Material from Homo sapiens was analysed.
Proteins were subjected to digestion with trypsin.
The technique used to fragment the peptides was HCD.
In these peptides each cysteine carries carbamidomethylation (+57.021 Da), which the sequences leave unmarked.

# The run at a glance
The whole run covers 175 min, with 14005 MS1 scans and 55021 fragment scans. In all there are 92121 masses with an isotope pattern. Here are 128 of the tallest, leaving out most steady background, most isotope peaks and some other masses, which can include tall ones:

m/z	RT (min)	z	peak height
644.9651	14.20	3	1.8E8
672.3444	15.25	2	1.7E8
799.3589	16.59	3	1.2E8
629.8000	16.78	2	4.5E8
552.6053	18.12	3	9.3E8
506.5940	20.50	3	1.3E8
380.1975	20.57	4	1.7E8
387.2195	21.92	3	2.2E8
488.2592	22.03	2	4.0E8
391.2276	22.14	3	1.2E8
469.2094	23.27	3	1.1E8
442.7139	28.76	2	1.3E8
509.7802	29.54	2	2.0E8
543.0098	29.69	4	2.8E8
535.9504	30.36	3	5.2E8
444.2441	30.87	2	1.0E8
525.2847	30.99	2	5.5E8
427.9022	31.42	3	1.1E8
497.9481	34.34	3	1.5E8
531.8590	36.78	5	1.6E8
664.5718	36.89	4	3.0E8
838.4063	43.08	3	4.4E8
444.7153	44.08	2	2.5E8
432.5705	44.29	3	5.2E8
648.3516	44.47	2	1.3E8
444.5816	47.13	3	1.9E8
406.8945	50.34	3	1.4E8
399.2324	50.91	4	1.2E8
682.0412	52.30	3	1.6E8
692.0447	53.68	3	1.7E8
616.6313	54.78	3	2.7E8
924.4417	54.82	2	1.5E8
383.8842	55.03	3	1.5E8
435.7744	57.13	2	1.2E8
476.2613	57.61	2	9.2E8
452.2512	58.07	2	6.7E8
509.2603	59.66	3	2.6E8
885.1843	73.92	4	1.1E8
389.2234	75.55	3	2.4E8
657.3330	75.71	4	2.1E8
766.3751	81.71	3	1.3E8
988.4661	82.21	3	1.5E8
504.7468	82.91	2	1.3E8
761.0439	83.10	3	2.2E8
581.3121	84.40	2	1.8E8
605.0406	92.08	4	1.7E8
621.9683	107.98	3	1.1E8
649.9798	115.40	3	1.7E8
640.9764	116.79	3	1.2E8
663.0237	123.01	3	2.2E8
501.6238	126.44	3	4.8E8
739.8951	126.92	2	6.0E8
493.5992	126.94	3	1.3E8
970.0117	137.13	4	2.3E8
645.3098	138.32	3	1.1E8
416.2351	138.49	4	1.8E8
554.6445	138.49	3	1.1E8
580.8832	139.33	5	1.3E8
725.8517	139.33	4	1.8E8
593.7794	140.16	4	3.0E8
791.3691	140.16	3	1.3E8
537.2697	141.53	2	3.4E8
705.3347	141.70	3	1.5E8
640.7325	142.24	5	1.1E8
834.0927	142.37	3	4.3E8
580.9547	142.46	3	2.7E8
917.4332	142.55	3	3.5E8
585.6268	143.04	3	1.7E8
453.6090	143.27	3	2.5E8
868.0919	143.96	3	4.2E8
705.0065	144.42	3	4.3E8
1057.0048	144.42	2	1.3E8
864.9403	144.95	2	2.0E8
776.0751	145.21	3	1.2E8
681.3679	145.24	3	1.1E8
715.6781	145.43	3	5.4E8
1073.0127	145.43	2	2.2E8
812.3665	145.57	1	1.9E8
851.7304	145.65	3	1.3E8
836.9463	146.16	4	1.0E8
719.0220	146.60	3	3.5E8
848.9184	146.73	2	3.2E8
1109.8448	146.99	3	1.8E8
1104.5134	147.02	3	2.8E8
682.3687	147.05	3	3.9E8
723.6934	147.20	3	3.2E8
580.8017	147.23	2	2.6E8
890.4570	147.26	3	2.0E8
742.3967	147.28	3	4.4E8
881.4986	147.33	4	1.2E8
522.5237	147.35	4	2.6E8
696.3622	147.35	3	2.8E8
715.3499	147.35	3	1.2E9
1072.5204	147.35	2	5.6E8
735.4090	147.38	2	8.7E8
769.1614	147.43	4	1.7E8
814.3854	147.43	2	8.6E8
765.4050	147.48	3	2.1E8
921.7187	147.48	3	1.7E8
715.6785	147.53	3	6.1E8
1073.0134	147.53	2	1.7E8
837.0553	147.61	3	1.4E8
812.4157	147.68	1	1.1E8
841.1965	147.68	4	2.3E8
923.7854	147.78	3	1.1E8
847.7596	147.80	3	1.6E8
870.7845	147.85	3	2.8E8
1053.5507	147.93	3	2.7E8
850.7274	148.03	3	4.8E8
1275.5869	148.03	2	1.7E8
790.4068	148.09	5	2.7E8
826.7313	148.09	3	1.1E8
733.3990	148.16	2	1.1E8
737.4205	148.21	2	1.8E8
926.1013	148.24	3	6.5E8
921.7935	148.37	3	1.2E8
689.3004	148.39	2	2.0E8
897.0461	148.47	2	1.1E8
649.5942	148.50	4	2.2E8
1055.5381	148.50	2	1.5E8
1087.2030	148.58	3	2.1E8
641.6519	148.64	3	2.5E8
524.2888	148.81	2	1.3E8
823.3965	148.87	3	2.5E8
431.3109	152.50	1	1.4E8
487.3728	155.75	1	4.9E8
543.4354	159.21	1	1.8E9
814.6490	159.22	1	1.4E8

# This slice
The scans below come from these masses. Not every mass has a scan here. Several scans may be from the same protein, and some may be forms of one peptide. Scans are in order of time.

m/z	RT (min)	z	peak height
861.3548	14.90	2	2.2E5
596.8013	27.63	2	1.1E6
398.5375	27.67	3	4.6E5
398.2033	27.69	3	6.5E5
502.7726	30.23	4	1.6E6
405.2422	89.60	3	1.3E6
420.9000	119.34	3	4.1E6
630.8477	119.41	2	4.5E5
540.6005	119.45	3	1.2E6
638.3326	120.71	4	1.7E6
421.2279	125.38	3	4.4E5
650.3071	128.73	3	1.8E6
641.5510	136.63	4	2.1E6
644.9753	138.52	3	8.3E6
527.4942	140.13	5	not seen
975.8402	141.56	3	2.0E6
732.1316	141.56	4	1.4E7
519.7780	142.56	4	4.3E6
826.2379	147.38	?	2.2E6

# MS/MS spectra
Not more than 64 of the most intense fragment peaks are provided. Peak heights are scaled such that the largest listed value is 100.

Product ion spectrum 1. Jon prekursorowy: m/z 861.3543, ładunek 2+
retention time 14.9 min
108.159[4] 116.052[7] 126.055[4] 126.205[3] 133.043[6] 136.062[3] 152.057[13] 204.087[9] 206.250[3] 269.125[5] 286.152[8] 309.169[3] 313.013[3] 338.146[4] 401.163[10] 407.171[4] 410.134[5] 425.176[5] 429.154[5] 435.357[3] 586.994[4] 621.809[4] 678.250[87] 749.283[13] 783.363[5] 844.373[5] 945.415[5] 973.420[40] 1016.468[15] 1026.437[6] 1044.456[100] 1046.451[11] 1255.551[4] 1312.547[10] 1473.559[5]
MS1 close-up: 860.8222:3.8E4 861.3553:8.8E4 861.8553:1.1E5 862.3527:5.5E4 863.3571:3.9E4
Proposed peptide: AAEEARESEAPGGGCSSG - very likely, 90%
From: Sodium- and chloride-dependent GABA transporter 3 (SLC6A11, P48066)
Fragment matches:
b10: 1044.456
y8: 678.250
b9: 973.420
a10: 1016.468
y9: 749.283
b4: 401.163
internal RE: 286.152
b10-H2O: 1026.437
imm C(cam): 133.043
internal PGGGC: 429.154
b8: 844.373
y4: 410.134
internal PGGG: 269.125
b13: 1255.551

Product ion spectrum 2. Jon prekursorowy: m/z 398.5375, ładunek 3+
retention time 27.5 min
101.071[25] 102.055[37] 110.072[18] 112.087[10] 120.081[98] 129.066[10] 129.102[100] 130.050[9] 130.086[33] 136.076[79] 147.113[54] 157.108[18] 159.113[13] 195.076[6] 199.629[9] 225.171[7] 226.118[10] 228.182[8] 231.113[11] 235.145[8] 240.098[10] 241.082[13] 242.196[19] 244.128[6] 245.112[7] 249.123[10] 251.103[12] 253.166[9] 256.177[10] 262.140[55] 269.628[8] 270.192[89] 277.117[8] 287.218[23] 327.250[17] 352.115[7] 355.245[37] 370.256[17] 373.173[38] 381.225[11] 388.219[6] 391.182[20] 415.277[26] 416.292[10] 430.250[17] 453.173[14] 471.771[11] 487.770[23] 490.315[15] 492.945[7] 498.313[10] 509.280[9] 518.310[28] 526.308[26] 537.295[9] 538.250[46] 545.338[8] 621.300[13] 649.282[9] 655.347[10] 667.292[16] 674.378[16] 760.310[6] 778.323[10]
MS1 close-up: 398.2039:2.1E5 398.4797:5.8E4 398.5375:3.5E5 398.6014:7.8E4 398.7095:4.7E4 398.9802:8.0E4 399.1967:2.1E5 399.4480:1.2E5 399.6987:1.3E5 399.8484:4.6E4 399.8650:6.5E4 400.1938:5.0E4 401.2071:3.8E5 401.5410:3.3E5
Proposed peptide: RLQQEFEDK selected as M+1 - near certain, 99%
From: Unconventional myosin-XVIIIa (MYO18A, Q92614)
Fragment matches:
y1-H2O: 129.102
imm F: 120.081
b2: 270.192
y2: 262.140
y1: 147.113
y4: 538.250
y3-H2O: 373.173
imm E: 102.055
y1-NH3: 130.086
b4: 526.308
imm Q: 101.071
y3: 391.182
a2: 242.196
a3: 370.256
y5: 667.292
b3-NH3: 381.225
a4: 498.313
y6-NH3: 778.323
imm R-NH3: 112.087
b5: 655.347
internal EF-CO: 249.123
b4-NH3: 509.280
b2-NH3: 253.166
b3 2+: 199.629
y5-H2O: 649.282
internal EF: 277.117
y4 2+: 269.628
y2-NH3: 245.112
y2-H2O: 244.128

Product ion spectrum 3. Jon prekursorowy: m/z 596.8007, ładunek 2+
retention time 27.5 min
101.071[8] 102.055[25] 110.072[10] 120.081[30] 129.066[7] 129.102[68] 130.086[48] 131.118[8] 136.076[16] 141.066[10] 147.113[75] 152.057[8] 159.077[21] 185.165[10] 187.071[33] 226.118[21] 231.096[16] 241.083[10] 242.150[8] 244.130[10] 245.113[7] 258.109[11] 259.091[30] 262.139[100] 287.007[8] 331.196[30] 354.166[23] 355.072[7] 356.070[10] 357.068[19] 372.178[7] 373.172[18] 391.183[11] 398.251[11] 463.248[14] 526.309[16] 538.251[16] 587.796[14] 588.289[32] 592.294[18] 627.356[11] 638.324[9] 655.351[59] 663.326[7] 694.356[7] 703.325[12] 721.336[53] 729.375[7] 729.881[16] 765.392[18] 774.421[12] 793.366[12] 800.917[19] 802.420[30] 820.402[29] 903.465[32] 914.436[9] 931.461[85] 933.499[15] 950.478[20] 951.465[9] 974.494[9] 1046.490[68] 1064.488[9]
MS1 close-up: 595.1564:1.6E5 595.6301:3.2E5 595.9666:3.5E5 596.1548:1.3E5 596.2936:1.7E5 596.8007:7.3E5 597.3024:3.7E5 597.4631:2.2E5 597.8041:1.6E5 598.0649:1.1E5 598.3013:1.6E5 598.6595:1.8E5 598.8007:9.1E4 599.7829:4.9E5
Proposed peptide: RLQQEFEDK - near certain, 99%
From: Unconventional myosin-XVIIIa (MYO18A, Q92614)
Fragment matches:
y2: 262.139
b7: 931.461
y1: 147.113
y1-H2O: 129.102
b8: 1046.490
b5: 655.351
y1-NH3: 130.086
prec-NH3 2+: 588.289
a7: 903.465
b6: 802.420
imm F: 120.081
imm E: 102.055
y3-H2O: 373.172
b4: 526.309
y4: 538.251
prec-H2O 2+: 587.796
a6: 774.421
internal QE: 258.109
a5: 627.356
y3: 391.183
b3: 398.251
y2-H2O: 244.130
b7-NH3: 914.436
b5-NH3: 638.324
internal LQ: 242.150
imm Q: 101.071
y2-NH3: 245.113

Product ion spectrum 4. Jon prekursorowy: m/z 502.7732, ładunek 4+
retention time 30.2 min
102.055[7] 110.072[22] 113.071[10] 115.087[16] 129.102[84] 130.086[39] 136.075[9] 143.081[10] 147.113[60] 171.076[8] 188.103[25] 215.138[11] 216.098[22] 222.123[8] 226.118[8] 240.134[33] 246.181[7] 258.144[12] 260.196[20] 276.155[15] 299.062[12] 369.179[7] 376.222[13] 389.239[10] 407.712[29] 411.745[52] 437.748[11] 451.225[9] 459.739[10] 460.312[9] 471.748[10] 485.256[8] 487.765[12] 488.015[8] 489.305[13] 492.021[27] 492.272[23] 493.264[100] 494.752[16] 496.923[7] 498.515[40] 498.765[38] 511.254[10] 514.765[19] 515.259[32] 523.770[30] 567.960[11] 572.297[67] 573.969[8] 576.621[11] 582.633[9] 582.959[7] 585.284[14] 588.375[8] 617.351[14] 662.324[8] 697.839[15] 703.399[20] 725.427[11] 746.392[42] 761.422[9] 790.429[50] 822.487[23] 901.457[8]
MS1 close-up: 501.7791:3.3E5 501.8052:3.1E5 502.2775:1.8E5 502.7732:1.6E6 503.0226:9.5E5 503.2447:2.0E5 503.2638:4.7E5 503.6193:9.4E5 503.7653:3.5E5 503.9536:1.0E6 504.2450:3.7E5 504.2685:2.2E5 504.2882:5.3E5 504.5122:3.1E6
Proposed peptide: RAVSREDSQR(+0.98)PGAHLTVK - long shot, 30%; RAVSREDSQRPGAHLTVK selected as M+1 - long shot, 5%; anything else - likely, 65%
From: Heterogeneous nuclear ribonucleoprotein A1 (HNRNPA1, P09651) (or a close relative), if the peptide is right
Fragment matches, taking the likeliest candidate:
y1-H2O: 129.102
y1: 147.113
y8 2+: 411.745
prec-NH3 4+: 498.515
y1-NH3: 130.086
prec-NH3 4+ isotope: 498.765
internal AVS-H2O: 240.134
b9 2+: 515.259
b7 2+: 407.712
y8: 822.487
imm H: 110.072
b13-NH3 2+: 697.839
b10-NH3 2+: 585.284
internal AVS: 258.144
y7: 725.427
y4: 460.312
b8 2+: 451.225
b8: 901.457
b12-NH3 2+: 662.324
internal PGA: 226.118
imm E: 102.055
y2: 246.181

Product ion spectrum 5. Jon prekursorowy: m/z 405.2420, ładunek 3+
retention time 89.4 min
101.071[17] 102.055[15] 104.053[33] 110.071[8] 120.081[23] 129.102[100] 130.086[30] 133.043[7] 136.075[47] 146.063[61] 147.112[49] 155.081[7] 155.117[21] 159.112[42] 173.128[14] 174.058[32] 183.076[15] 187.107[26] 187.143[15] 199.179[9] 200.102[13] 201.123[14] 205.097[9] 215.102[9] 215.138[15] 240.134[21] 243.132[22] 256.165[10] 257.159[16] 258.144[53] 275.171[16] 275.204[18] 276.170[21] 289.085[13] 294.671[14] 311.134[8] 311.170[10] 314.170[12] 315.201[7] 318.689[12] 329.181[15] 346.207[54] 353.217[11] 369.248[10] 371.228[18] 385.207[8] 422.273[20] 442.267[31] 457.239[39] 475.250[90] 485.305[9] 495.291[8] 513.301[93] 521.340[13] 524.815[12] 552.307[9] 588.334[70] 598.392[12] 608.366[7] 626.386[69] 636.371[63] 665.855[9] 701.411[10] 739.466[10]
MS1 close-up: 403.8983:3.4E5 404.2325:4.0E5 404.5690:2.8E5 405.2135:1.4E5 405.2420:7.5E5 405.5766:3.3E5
Proposed peptide: KELAALLEAQK - near certain, 99%
From: Serine/threonine-protein kinase TAO2 (TAOK2, Q9UL54)
Fragment matches:
y1-H2O: 129.102
b5: 513.301
y4: 475.250
y5: 588.334
b6: 626.386
y3: 346.207
b2: 258.144
y1: 147.112
y4-H2O: 457.239
b4: 442.267
y1-NH3: 130.086
internal EL: 243.132
b2-H2O: 240.134
b3: 371.228
imm Q: 101.071
y2-H2O: 257.159
y2: 275.171
internal EL-CO: 215.138
y3-NH3: 329.181
imm E: 102.055
y5 2+: 294.671
internal AQ: 200.102
a6: 598.392
internal ELA: 314.170
b3-H2O: 353.217
y6: 701.411
b7: 739.466
internal LAAL: 369.248
internal LAA: 256.165
a5: 485.305
b5-H2O: 495.291
internal ELAA: 385.207

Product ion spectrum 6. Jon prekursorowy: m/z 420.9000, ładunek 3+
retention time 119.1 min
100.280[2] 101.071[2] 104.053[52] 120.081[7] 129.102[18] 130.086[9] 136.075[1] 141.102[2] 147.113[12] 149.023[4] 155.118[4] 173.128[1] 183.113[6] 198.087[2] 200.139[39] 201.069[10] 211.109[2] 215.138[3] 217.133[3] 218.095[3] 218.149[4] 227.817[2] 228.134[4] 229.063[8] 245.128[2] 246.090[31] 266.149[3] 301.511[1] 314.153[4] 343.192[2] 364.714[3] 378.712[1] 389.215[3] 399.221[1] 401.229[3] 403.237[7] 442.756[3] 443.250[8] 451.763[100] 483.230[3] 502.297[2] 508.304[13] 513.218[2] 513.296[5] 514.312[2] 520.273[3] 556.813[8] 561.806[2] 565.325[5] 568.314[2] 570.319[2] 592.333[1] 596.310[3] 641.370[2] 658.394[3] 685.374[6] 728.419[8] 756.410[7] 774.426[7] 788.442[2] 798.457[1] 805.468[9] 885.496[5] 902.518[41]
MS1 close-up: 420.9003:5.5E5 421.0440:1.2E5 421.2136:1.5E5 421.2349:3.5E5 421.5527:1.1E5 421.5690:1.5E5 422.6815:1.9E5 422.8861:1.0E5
Proposed peptide: MNIPFRIGNAK - near certain, 99%
From: Phosphoserine aminotransferase (PSAT1, Q9Y617)
Fragment matches:
y8 2+: 451.763
imm M: 104.053
y8: 902.518
y2-H2O: 200.139
b2: 246.090
y1-H2O: 129.102
y9 2+: 508.304
y1: 147.113
y1-NH3: 130.086
y7: 805.468
y10-NH3 2+: 556.813
b2-NH3: 229.063
y8-NH3 2+: 443.250
imm F: 120.081
y7 2+: 403.237
internal PFRIGN: 685.374
y8-NH3: 885.496
y10 2+: 565.325
internal NI: 228.134
y2: 218.149
internal PF-CO: 217.133
a2: 218.095
y4: 389.215
y6: 658.394
internal PFR: 401.229
y5: 502.297
y7-NH3: 788.442
y6-NH3: 641.370
internal PF: 245.128
internal IPFR: 514.312
y8 3+: 301.511

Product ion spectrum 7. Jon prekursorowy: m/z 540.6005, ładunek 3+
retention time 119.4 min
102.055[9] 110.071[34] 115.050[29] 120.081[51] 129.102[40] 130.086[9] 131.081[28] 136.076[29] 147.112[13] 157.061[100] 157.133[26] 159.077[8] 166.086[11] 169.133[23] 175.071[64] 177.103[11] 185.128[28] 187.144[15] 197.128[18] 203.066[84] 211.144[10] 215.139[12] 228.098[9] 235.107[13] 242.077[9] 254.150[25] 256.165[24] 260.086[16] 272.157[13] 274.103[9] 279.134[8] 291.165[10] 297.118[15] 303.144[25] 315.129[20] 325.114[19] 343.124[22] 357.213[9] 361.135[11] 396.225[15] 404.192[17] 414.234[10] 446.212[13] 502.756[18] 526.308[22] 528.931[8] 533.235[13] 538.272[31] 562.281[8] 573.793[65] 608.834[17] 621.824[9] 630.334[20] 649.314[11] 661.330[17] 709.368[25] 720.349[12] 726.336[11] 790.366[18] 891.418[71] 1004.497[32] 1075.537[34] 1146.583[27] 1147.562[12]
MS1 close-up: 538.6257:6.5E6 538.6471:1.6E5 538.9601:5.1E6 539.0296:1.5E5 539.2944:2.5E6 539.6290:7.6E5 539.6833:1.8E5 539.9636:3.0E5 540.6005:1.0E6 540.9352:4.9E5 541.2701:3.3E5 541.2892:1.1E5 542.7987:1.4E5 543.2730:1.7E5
Proposed peptide: SDGTIAAITEKETHF - near certain, 99%
From: Sodium- and chloride-dependent GABA transporter 3 (SLC6A11, P48066)
Fragment matches:
b2: 203.066
y7: 891.418
y10 2+: 573.793
a2: 175.071
imm F: 120.081
y9: 1075.537
imm H: 110.071
y8: 1004.497
y9 2+: 538.272
internal IA: 185.128
internal GT-CO: 131.081
y10: 1146.583
internal IA-CO: 157.133
y2: 303.144
y13 2+: 709.368
internal IAA: 256.165
b4-H2O: 343.124
y11 2+: 630.334
y6: 790.366
internal TI-H2O: 197.128
y8 2+: 502.756
y5: 661.330
y3: 404.192
b3: 260.086
internal TI-CO: 187.144
y7 2+: 446.212
y4: 533.235
internal TI: 215.139
b4: 361.135
y1: 166.086
b3-H2O: 242.077
internal DGT: 274.103
y11-NH3 2+: 621.824
internal TIAA: 357.213
imm E: 102.055
internal GT: 159.077
Probable second peptide in the scan: YAPSGFYIASGDVSGK (3+, m/z 540.26): y1 147.112, b2 235.107, y3 291.165, y6 562.281, y7 649.314, y8 720.349

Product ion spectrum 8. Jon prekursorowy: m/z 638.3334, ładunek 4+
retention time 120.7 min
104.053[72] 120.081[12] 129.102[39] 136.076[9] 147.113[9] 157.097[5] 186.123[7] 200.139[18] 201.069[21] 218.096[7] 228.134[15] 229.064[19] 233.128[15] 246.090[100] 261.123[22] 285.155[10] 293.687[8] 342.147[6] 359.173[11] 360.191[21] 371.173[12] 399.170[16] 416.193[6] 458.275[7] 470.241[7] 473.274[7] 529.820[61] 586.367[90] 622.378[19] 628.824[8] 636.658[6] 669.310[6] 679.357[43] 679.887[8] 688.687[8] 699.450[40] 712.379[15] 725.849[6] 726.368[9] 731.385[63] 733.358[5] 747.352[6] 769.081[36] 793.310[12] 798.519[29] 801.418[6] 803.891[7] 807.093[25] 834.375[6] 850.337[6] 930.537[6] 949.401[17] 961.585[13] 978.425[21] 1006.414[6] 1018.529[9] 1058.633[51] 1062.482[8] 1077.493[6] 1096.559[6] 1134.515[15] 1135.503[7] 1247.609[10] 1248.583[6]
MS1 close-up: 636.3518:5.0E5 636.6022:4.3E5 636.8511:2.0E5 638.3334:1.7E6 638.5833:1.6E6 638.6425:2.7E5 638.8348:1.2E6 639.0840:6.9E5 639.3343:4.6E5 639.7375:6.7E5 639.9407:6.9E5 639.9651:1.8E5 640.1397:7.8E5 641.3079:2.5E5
Proposed peptide: MNLGVGAYRDDN(+0.98)GKPYVLPSVRK - very likely, 95%
From: Aspartate aminotransferase, mitochondrial (GOT2, P00505)
Fragment matches:
b2: 246.090
y5: 586.367
imm M: 104.053
y20 3+: 731.385
y9 2+: 529.820
y9: 1058.633
y18 3+: 679.357
y6: 699.450
y1-H2O: 129.102
y21 3+: 769.081
y7: 798.519
y22 3+: 807.093
internal PY: 261.123
internal PYV: 360.191
b2-NH3: 229.064
y11 2+: 622.378
internal NL-CO: 200.139
b4-NH3: 399.170
y19 3+: 712.379
internal NL: 228.134
internal PY-CO: 233.128
y8: 961.585
b3: 359.173
internal NLG: 285.155
imm Y: 136.076
y18 2+: 1018.529
y1: 147.113
y5 2+: 293.687
y12 2+: 679.887
internal GK: 186.123
internal PYVL: 473.274
a2: 218.096
b4: 416.193
b3-NH3: 342.147
internal GV: 157.097

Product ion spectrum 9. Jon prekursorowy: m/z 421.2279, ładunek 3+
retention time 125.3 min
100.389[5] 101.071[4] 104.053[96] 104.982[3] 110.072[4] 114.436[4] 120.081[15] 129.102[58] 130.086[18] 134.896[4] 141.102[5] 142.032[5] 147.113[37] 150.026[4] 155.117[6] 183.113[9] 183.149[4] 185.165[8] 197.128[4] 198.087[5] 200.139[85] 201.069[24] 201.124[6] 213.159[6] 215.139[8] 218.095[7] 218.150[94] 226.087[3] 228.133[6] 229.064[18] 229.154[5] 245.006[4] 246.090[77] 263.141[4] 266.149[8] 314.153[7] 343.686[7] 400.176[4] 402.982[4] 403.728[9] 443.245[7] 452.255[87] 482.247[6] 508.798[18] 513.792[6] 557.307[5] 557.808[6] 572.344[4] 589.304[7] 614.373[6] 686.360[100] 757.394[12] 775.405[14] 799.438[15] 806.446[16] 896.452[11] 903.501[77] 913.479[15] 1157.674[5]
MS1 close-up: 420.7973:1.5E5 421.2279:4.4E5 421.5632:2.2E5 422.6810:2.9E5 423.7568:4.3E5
Relative to scan 6, this peptide measures about 0.98 Da heavier. Shared peaks include that scan's b2, y1 and y2. Moved by the same mass, divided by the ion's charge: scan 6's y7 to 806.446, y7 2+ to 403.728, y8 to 903.501, y8 2+ to 452.255, y9 2+ to 508.798.
Proposed peptide: MNIPFRIGN(+0.98)AK - near certain, 98%
From: Phosphoserine aminotransferase (PSAT1, Q9Y617)
Fragment matches:
internal PFRIGN(+0.98): 686.360
imm M: 104.053
y2: 218.150
y8 2+: 452.255
y2-H2O: 200.139
y8: 903.501
b2: 246.090
y1-H2O: 129.102
y1: 147.113
y9 2+: 508.798
y1-NH3: 130.086
b2-NH3: 229.064
y7: 806.446
imm F: 120.081
y7 2+: 403.728
a2: 218.095
y10-NH3 2+ isotope: 557.808
internal NI: 228.133
y2-NH3: 201.124
y10-NH3 2+: 557.307

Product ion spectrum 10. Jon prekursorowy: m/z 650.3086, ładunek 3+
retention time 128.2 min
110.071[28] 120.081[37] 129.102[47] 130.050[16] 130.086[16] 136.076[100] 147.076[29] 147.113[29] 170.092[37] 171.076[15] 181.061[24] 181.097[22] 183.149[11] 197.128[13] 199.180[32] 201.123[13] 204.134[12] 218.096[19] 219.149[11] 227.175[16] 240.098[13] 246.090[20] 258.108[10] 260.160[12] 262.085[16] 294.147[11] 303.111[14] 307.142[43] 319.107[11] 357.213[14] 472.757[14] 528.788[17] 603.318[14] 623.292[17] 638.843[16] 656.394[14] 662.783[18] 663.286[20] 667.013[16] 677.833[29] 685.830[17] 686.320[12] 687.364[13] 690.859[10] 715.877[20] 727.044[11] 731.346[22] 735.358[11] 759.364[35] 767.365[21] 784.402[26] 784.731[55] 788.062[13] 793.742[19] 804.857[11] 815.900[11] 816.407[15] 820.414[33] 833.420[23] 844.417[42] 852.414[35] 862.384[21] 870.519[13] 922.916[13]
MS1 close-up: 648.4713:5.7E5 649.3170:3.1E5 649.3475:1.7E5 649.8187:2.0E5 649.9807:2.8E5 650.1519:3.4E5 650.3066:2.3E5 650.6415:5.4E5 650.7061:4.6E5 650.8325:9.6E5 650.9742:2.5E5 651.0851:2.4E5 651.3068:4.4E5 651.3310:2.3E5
Proposed peptide: NM(+15.99)GLYGERVGAFTMVCK - likely, 75%; NMGLYGERVGAFTM(+15.99)VCK - long shot, 10%
From: Aspartate aminotransferase, mitochondrial (GOT2, P00505)
Fragment matches, taking the likeliest candidate:
imm Y: 136.076
y1-H2O: 129.102
y2: 307.142
y15 2+: 844.417
imm F: 120.081
y13 2+: 759.364
y1: 147.113
y12 2+: 677.833
y1-NH3: 130.086
b2: 262.085
y14 2+ isotope: 816.407
y14 2+: 815.900
b3: 319.107

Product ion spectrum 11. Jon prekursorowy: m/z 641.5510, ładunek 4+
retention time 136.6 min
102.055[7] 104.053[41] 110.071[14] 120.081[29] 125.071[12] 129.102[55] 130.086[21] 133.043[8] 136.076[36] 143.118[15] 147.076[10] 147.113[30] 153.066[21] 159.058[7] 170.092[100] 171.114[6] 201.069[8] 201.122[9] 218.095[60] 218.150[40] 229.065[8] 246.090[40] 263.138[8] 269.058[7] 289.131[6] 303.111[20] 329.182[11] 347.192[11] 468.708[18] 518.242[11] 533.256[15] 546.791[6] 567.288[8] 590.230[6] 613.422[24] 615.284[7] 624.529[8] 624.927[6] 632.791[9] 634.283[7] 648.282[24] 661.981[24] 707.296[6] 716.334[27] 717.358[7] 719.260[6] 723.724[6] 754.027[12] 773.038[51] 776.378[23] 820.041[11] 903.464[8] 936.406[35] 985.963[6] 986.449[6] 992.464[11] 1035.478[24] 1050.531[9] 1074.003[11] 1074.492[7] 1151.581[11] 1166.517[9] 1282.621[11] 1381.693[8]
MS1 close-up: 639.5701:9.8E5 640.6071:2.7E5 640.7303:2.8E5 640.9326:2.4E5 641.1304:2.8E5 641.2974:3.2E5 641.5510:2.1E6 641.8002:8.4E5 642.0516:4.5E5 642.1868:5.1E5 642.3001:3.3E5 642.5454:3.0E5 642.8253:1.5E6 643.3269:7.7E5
Proposed peptide: NMGLYGERVGAFTMVCKDADEAK selected as M+1 - near certain, 99%
From: Aspartate aminotransferase, mitochondrial (GOT2, P00505)
Fragment matches:
a2: 218.095
y1-H2O: 129.102
y21 3+: 773.038
imm M: 104.053
y2: 218.150
b2: 246.090
imm Y: 136.076
y8: 936.406
y1: 147.113
imm F: 120.081
y19 3+: 716.334
y6: 648.282
y18 3+: 661.981
y9: 1035.478
y7: 776.378
y1-NH3: 130.086
b3: 303.111
y8 2+: 468.708
y5: 533.256
internal GL-CO: 143.118
y20 3+: 754.027
y3-H2O: 329.182
y3: 347.192
y9 2+: 518.242
y18 2+: 992.464
y19 2+: 1074.003
y10: 1166.517
y2-NH3: 201.122
imm C(cam): 133.043
b2-NH3: 229.065
y11 2+: 634.283
imm E: 102.055
internal GL: 171.114
internal CK: 289.131

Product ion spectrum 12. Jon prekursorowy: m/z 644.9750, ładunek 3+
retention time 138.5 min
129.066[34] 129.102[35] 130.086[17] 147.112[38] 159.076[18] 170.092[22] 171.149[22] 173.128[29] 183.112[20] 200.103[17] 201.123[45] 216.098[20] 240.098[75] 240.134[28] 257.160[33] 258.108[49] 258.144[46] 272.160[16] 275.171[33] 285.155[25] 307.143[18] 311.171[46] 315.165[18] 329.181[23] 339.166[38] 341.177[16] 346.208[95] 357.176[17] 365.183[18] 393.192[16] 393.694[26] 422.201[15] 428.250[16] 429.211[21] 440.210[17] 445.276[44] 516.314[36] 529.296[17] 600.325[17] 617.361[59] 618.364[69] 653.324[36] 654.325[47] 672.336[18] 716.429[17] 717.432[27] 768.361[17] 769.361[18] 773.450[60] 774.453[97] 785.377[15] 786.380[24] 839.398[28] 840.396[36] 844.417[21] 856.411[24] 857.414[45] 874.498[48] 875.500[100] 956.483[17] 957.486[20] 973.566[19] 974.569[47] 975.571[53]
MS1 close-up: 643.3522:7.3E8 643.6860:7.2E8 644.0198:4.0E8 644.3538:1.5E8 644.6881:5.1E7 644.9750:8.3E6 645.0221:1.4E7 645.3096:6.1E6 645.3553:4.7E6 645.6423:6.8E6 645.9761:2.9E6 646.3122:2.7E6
Proposed peptide: NMGLYGERVGAFTMVCK - very likely, 90%
From: Aspartate aminotransferase, mitochondrial (GOT2, P00505)
Fragment matches:
y1: 147.112
y1-H2O: 129.102
y7: 856.411
y15 2+: 844.417
y2: 307.143
y1-NH3: 130.086
y6 2+: 393.192
y6: 785.377

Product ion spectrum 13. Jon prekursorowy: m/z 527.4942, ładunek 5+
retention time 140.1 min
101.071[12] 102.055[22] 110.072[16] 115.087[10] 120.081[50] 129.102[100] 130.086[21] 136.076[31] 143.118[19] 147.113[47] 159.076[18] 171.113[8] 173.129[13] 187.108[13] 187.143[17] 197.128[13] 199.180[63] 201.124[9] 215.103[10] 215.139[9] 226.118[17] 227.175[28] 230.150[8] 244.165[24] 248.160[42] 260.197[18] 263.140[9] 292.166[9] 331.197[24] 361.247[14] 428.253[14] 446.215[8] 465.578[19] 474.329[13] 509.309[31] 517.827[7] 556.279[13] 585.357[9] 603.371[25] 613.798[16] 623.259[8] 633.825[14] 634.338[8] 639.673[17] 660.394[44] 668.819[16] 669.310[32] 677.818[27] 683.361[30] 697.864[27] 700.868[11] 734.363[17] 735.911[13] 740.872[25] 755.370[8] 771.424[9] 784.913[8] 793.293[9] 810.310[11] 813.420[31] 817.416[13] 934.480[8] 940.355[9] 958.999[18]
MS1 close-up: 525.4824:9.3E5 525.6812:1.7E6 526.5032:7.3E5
Proposed peptide: YKPQPLINHAPRLDSEGIELITK selected as M+1 - very likely, 90%
From: Cyclin-dependent kinase 17 (CDK17, Q00537)
Fragment matches:
y1-H2O: 129.102
y1: 147.113
y2: 248.160
imm Y: 136.076
y5: 603.371
imm E: 102.055
y1-NH3: 130.086
b17 2+: 958.999
b17 3+: 639.673
imm H: 110.072
y3: 361.247
y4: 474.329
y13 2+: 735.911
imm Q: 101.071
b2: 292.166
y14 2+: 771.424
y5-H2O: 585.357
y2-H2O: 230.150

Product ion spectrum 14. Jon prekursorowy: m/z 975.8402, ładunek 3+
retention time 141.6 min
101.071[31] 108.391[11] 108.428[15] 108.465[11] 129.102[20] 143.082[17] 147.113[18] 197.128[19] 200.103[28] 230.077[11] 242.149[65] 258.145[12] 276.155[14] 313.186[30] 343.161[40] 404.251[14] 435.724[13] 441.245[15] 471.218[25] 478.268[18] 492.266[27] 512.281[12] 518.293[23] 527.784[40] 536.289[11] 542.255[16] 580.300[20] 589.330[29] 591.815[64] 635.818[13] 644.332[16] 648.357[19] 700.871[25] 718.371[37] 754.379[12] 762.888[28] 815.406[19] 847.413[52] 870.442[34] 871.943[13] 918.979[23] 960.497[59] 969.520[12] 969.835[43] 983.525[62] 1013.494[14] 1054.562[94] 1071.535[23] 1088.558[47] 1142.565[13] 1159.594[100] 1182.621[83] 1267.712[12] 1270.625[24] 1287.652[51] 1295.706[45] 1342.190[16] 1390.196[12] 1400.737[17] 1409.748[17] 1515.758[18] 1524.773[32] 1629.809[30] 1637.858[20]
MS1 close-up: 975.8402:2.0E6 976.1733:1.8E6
Proposed peptide: AAVAQASRDLAQINDLQAQLEEANKEK selected as M+1 - near certain, 99%
From: Unconventional myosin-XVIIIa (MYO18A, Q92614)
Fragment matches:
y10: 1159.594
b11: 1054.562
b12: 1182.621
b3: 242.149
b12 2+: 591.815
b10: 983.525
y8: 960.497
y7: 847.413
y11: 1287.652
y9: 1088.558
b13: 1295.706
prec-NH3 3+: 969.835
b11 2+: 527.784
internal IND: 343.161
y6: 718.371
b9: 870.442
b15: 1524.773
imm Q: 101.071
y14: 1629.809
b4: 313.186
y5: 589.330
internal AQ: 200.103
b15 2+: 762.888
b10 2+: 492.266
internal QIND: 471.218
y12 2+: 700.871
y11-NH3: 1270.625
y9-NH3: 1071.535
y4: 518.293
b18 2+: 918.979
y1-H2O: 129.102
y10 2+: 580.300
b16: 1637.858
b13 2+: 648.357
y14 2+: 815.406
y13: 1515.758
y1: 147.113
y12: 1400.737
b14: 1409.748
b2: 143.082
y24 2+: 1342.190
y11 2+: 644.332
b5: 441.245
y3: 404.251
y2: 276.155
y11-NH3 2+: 635.818
b9 2+: 435.724
y10-NH3: 1142.565
y15 2+: 871.943
y2-H2O: 258.145
a13: 1267.712
b15-NH3 2+: 754.379
b6: 512.281
internal ND: 230.077

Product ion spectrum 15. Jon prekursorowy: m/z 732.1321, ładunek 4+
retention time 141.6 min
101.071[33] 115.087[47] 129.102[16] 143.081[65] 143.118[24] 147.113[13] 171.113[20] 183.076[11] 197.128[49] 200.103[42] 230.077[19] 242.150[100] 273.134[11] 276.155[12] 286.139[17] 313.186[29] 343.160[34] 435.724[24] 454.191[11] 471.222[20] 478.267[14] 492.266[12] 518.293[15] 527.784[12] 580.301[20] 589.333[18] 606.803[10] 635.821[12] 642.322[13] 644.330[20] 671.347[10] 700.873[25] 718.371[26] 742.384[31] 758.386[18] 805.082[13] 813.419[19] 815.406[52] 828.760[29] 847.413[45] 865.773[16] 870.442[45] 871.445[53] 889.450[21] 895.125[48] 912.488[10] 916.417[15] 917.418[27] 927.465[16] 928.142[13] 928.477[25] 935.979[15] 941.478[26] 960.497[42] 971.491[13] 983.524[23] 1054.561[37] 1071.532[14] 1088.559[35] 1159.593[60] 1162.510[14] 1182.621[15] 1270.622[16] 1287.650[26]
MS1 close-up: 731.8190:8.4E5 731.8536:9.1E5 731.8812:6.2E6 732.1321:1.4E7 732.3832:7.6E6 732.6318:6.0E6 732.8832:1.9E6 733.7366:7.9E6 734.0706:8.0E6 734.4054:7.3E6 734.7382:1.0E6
Proposed peptide: AAVAQASRDLAQINDLQAQLEEANKEK selected as M+1 - near certain, 99%
From: Unconventional myosin-XVIIIa (MYO18A, Q92614)
Fragment matches:
b3: 242.150
b2: 143.081
y10: 1159.593
y23 3+: 871.445
y14 2+: 815.406
y24 3+: 895.125
a2: 115.087
y7: 847.413
b9: 870.442
y8: 960.497
internal AQ: 200.103
b11: 1054.561
y9: 1088.559
internal IND: 343.160
imm Q: 101.071
b4: 313.186
y22 3+: 828.760
y11: 1287.650
y6: 718.371
y12 2+: 700.873
y25 3+ isotope: 928.477
b9 2+: 435.724
internal AV-CO: 143.118
b10: 983.524
y10 2+: 580.301
internal QIND: 471.222
internal AV: 171.113
y11 2+: 644.330
internal ND: 230.077
y13 2+: 758.386
y5: 589.333
y1-H2O: 129.102
y16-NH3 2+: 927.465
y11-NH3: 1270.622
y4: 518.293
y16 2+: 935.979
b12: 1182.621
y9-NH3: 1071.532
y17 2+: 971.491
y25 3+: 928.142
y1: 147.113
y21 3+: 805.082
y2: 276.155
y11-NH3 2+: 635.821
b11 2+: 527.784
b10 2+: 492.266

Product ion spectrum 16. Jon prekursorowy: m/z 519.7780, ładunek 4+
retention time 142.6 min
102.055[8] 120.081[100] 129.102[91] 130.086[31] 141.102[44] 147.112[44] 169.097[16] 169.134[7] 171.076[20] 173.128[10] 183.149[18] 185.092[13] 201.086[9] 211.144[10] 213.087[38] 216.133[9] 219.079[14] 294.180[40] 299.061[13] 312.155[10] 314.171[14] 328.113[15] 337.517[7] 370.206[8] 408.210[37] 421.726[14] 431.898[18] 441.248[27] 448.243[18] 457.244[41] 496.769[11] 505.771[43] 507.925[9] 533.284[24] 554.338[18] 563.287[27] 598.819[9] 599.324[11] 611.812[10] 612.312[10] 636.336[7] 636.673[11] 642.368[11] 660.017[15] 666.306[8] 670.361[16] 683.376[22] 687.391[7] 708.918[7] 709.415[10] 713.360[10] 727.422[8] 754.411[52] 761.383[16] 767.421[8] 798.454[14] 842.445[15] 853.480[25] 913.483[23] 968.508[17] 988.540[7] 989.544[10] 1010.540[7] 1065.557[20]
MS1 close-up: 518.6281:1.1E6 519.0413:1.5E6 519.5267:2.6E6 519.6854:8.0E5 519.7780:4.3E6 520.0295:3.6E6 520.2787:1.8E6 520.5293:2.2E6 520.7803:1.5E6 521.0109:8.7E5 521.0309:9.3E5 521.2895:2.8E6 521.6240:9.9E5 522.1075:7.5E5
Proposed peptide: PAGGRAGSLKDPDVAELFFK selected as M+1 - near certain, 99%
From: Serine/threonine-protein kinase TAO2 (TAOK2, Q9UL54)
Fragment matches:
imm F: 120.081
y1-H2O: 129.102
y6: 754.411
a2: 141.102
y1: 147.112
b11 2+: 505.771
y2: 294.180
internal DP: 213.087
b13 3+: 408.210
y1-NH3: 130.086
y3: 441.248
y7: 853.480
y9 2+: 533.284
y5: 683.376
y9: 1065.557
y8: 968.508
b16 2+: 761.383
b2: 169.097
y19 3+: 660.017
internal DPD: 328.113
internal AEL: 314.171
internal DP-CO: 185.092
b11-H2O 2+: 496.769
y18 3+ isotope: 636.673
b13 2+ isotope: 612.312
internal PDV: 312.155
b13 2+: 611.812
internal AE: 201.086
b16 3+: 507.925
b9: 767.421
imm E: 102.055
y18 3+: 636.336
b11 3+: 337.517
b11: 1010.540

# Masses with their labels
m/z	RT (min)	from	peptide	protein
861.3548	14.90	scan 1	AAEEARESEAPGGGCSSG	SLC6A11
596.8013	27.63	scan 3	RLQQEFEDK	MYO18A
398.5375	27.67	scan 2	RLQQEFEDK selected as M+1	MYO18A
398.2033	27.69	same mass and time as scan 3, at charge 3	RLQQEFEDK	MYO18A
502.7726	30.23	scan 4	RAVSREDSQR(+0.98)PGAHLTVK (only a guess)	HNRNPA1 (or a close relative), if the peptide is right
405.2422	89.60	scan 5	KELAALLEAQK	TAOK2
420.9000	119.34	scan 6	MNIPFRIGNAK	PSAT1
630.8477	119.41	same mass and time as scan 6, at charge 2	MNIPFRIGNAK	PSAT1
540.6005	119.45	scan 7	SDGTIAAITEKETHF	SLC6A11
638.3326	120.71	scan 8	MNLGVGAYRDDN(+0.98)GKPYVLPSVRK	GOT2
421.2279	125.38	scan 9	MNIPFRIGN(+0.98)AK	PSAT1
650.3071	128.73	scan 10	NM(+15.99)GLYGERVGAFTMVCK (site uncertain)	GOT2
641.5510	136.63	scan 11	NMGLYGERVGAFTMVCKDADEAK selected as M+1	GOT2
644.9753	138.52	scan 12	NMGLYGERVGAFTMVCK	GOT2
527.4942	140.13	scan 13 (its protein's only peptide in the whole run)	YKPQPLINHAPRLDSEGIELITK selected as M+1	CDK17 (rests on one peptide)
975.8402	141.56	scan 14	AAVAQASRDLAQINDLQAQLEEANKEK selected as M+1	MYO18A
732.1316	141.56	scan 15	AAVAQASRDLAQINDLQAQLEEANKEK selected as M+1	MYO18A
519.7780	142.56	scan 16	PAGGRAGSLKDPDVAELFFK selected as M+1	TAOK2
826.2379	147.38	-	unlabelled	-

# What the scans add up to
- Scans 1 and 7: 2 peptides of Sodium- and chloride-dependent GABA transporter 3 (SLC6A11, P48066). These scans cover residues 14-31 and 618-632 of its 632 residues.
- Scans 2, 3, 14 and 15: 2 peptides of Unconventional myosin-XVIIIa (MYO18A, Q92614). These scans cover residues 1388-1396 and 1764-1790 of its 2054 residues.
- Scans 5 and 16: 2 peptides of Serine/threonine-protein kinase TAO2 (TAOK2, Q9UL54). These scans cover residues 2-21 and 574-584 of its 1235 residues.
- Scans 8, 10, 11 and 12: 3 peptides of Aspartate aminotransferase, mitochondrial (GOT2, P00505). These scans cover residues 60-82 and 280-302 of its 430 residues.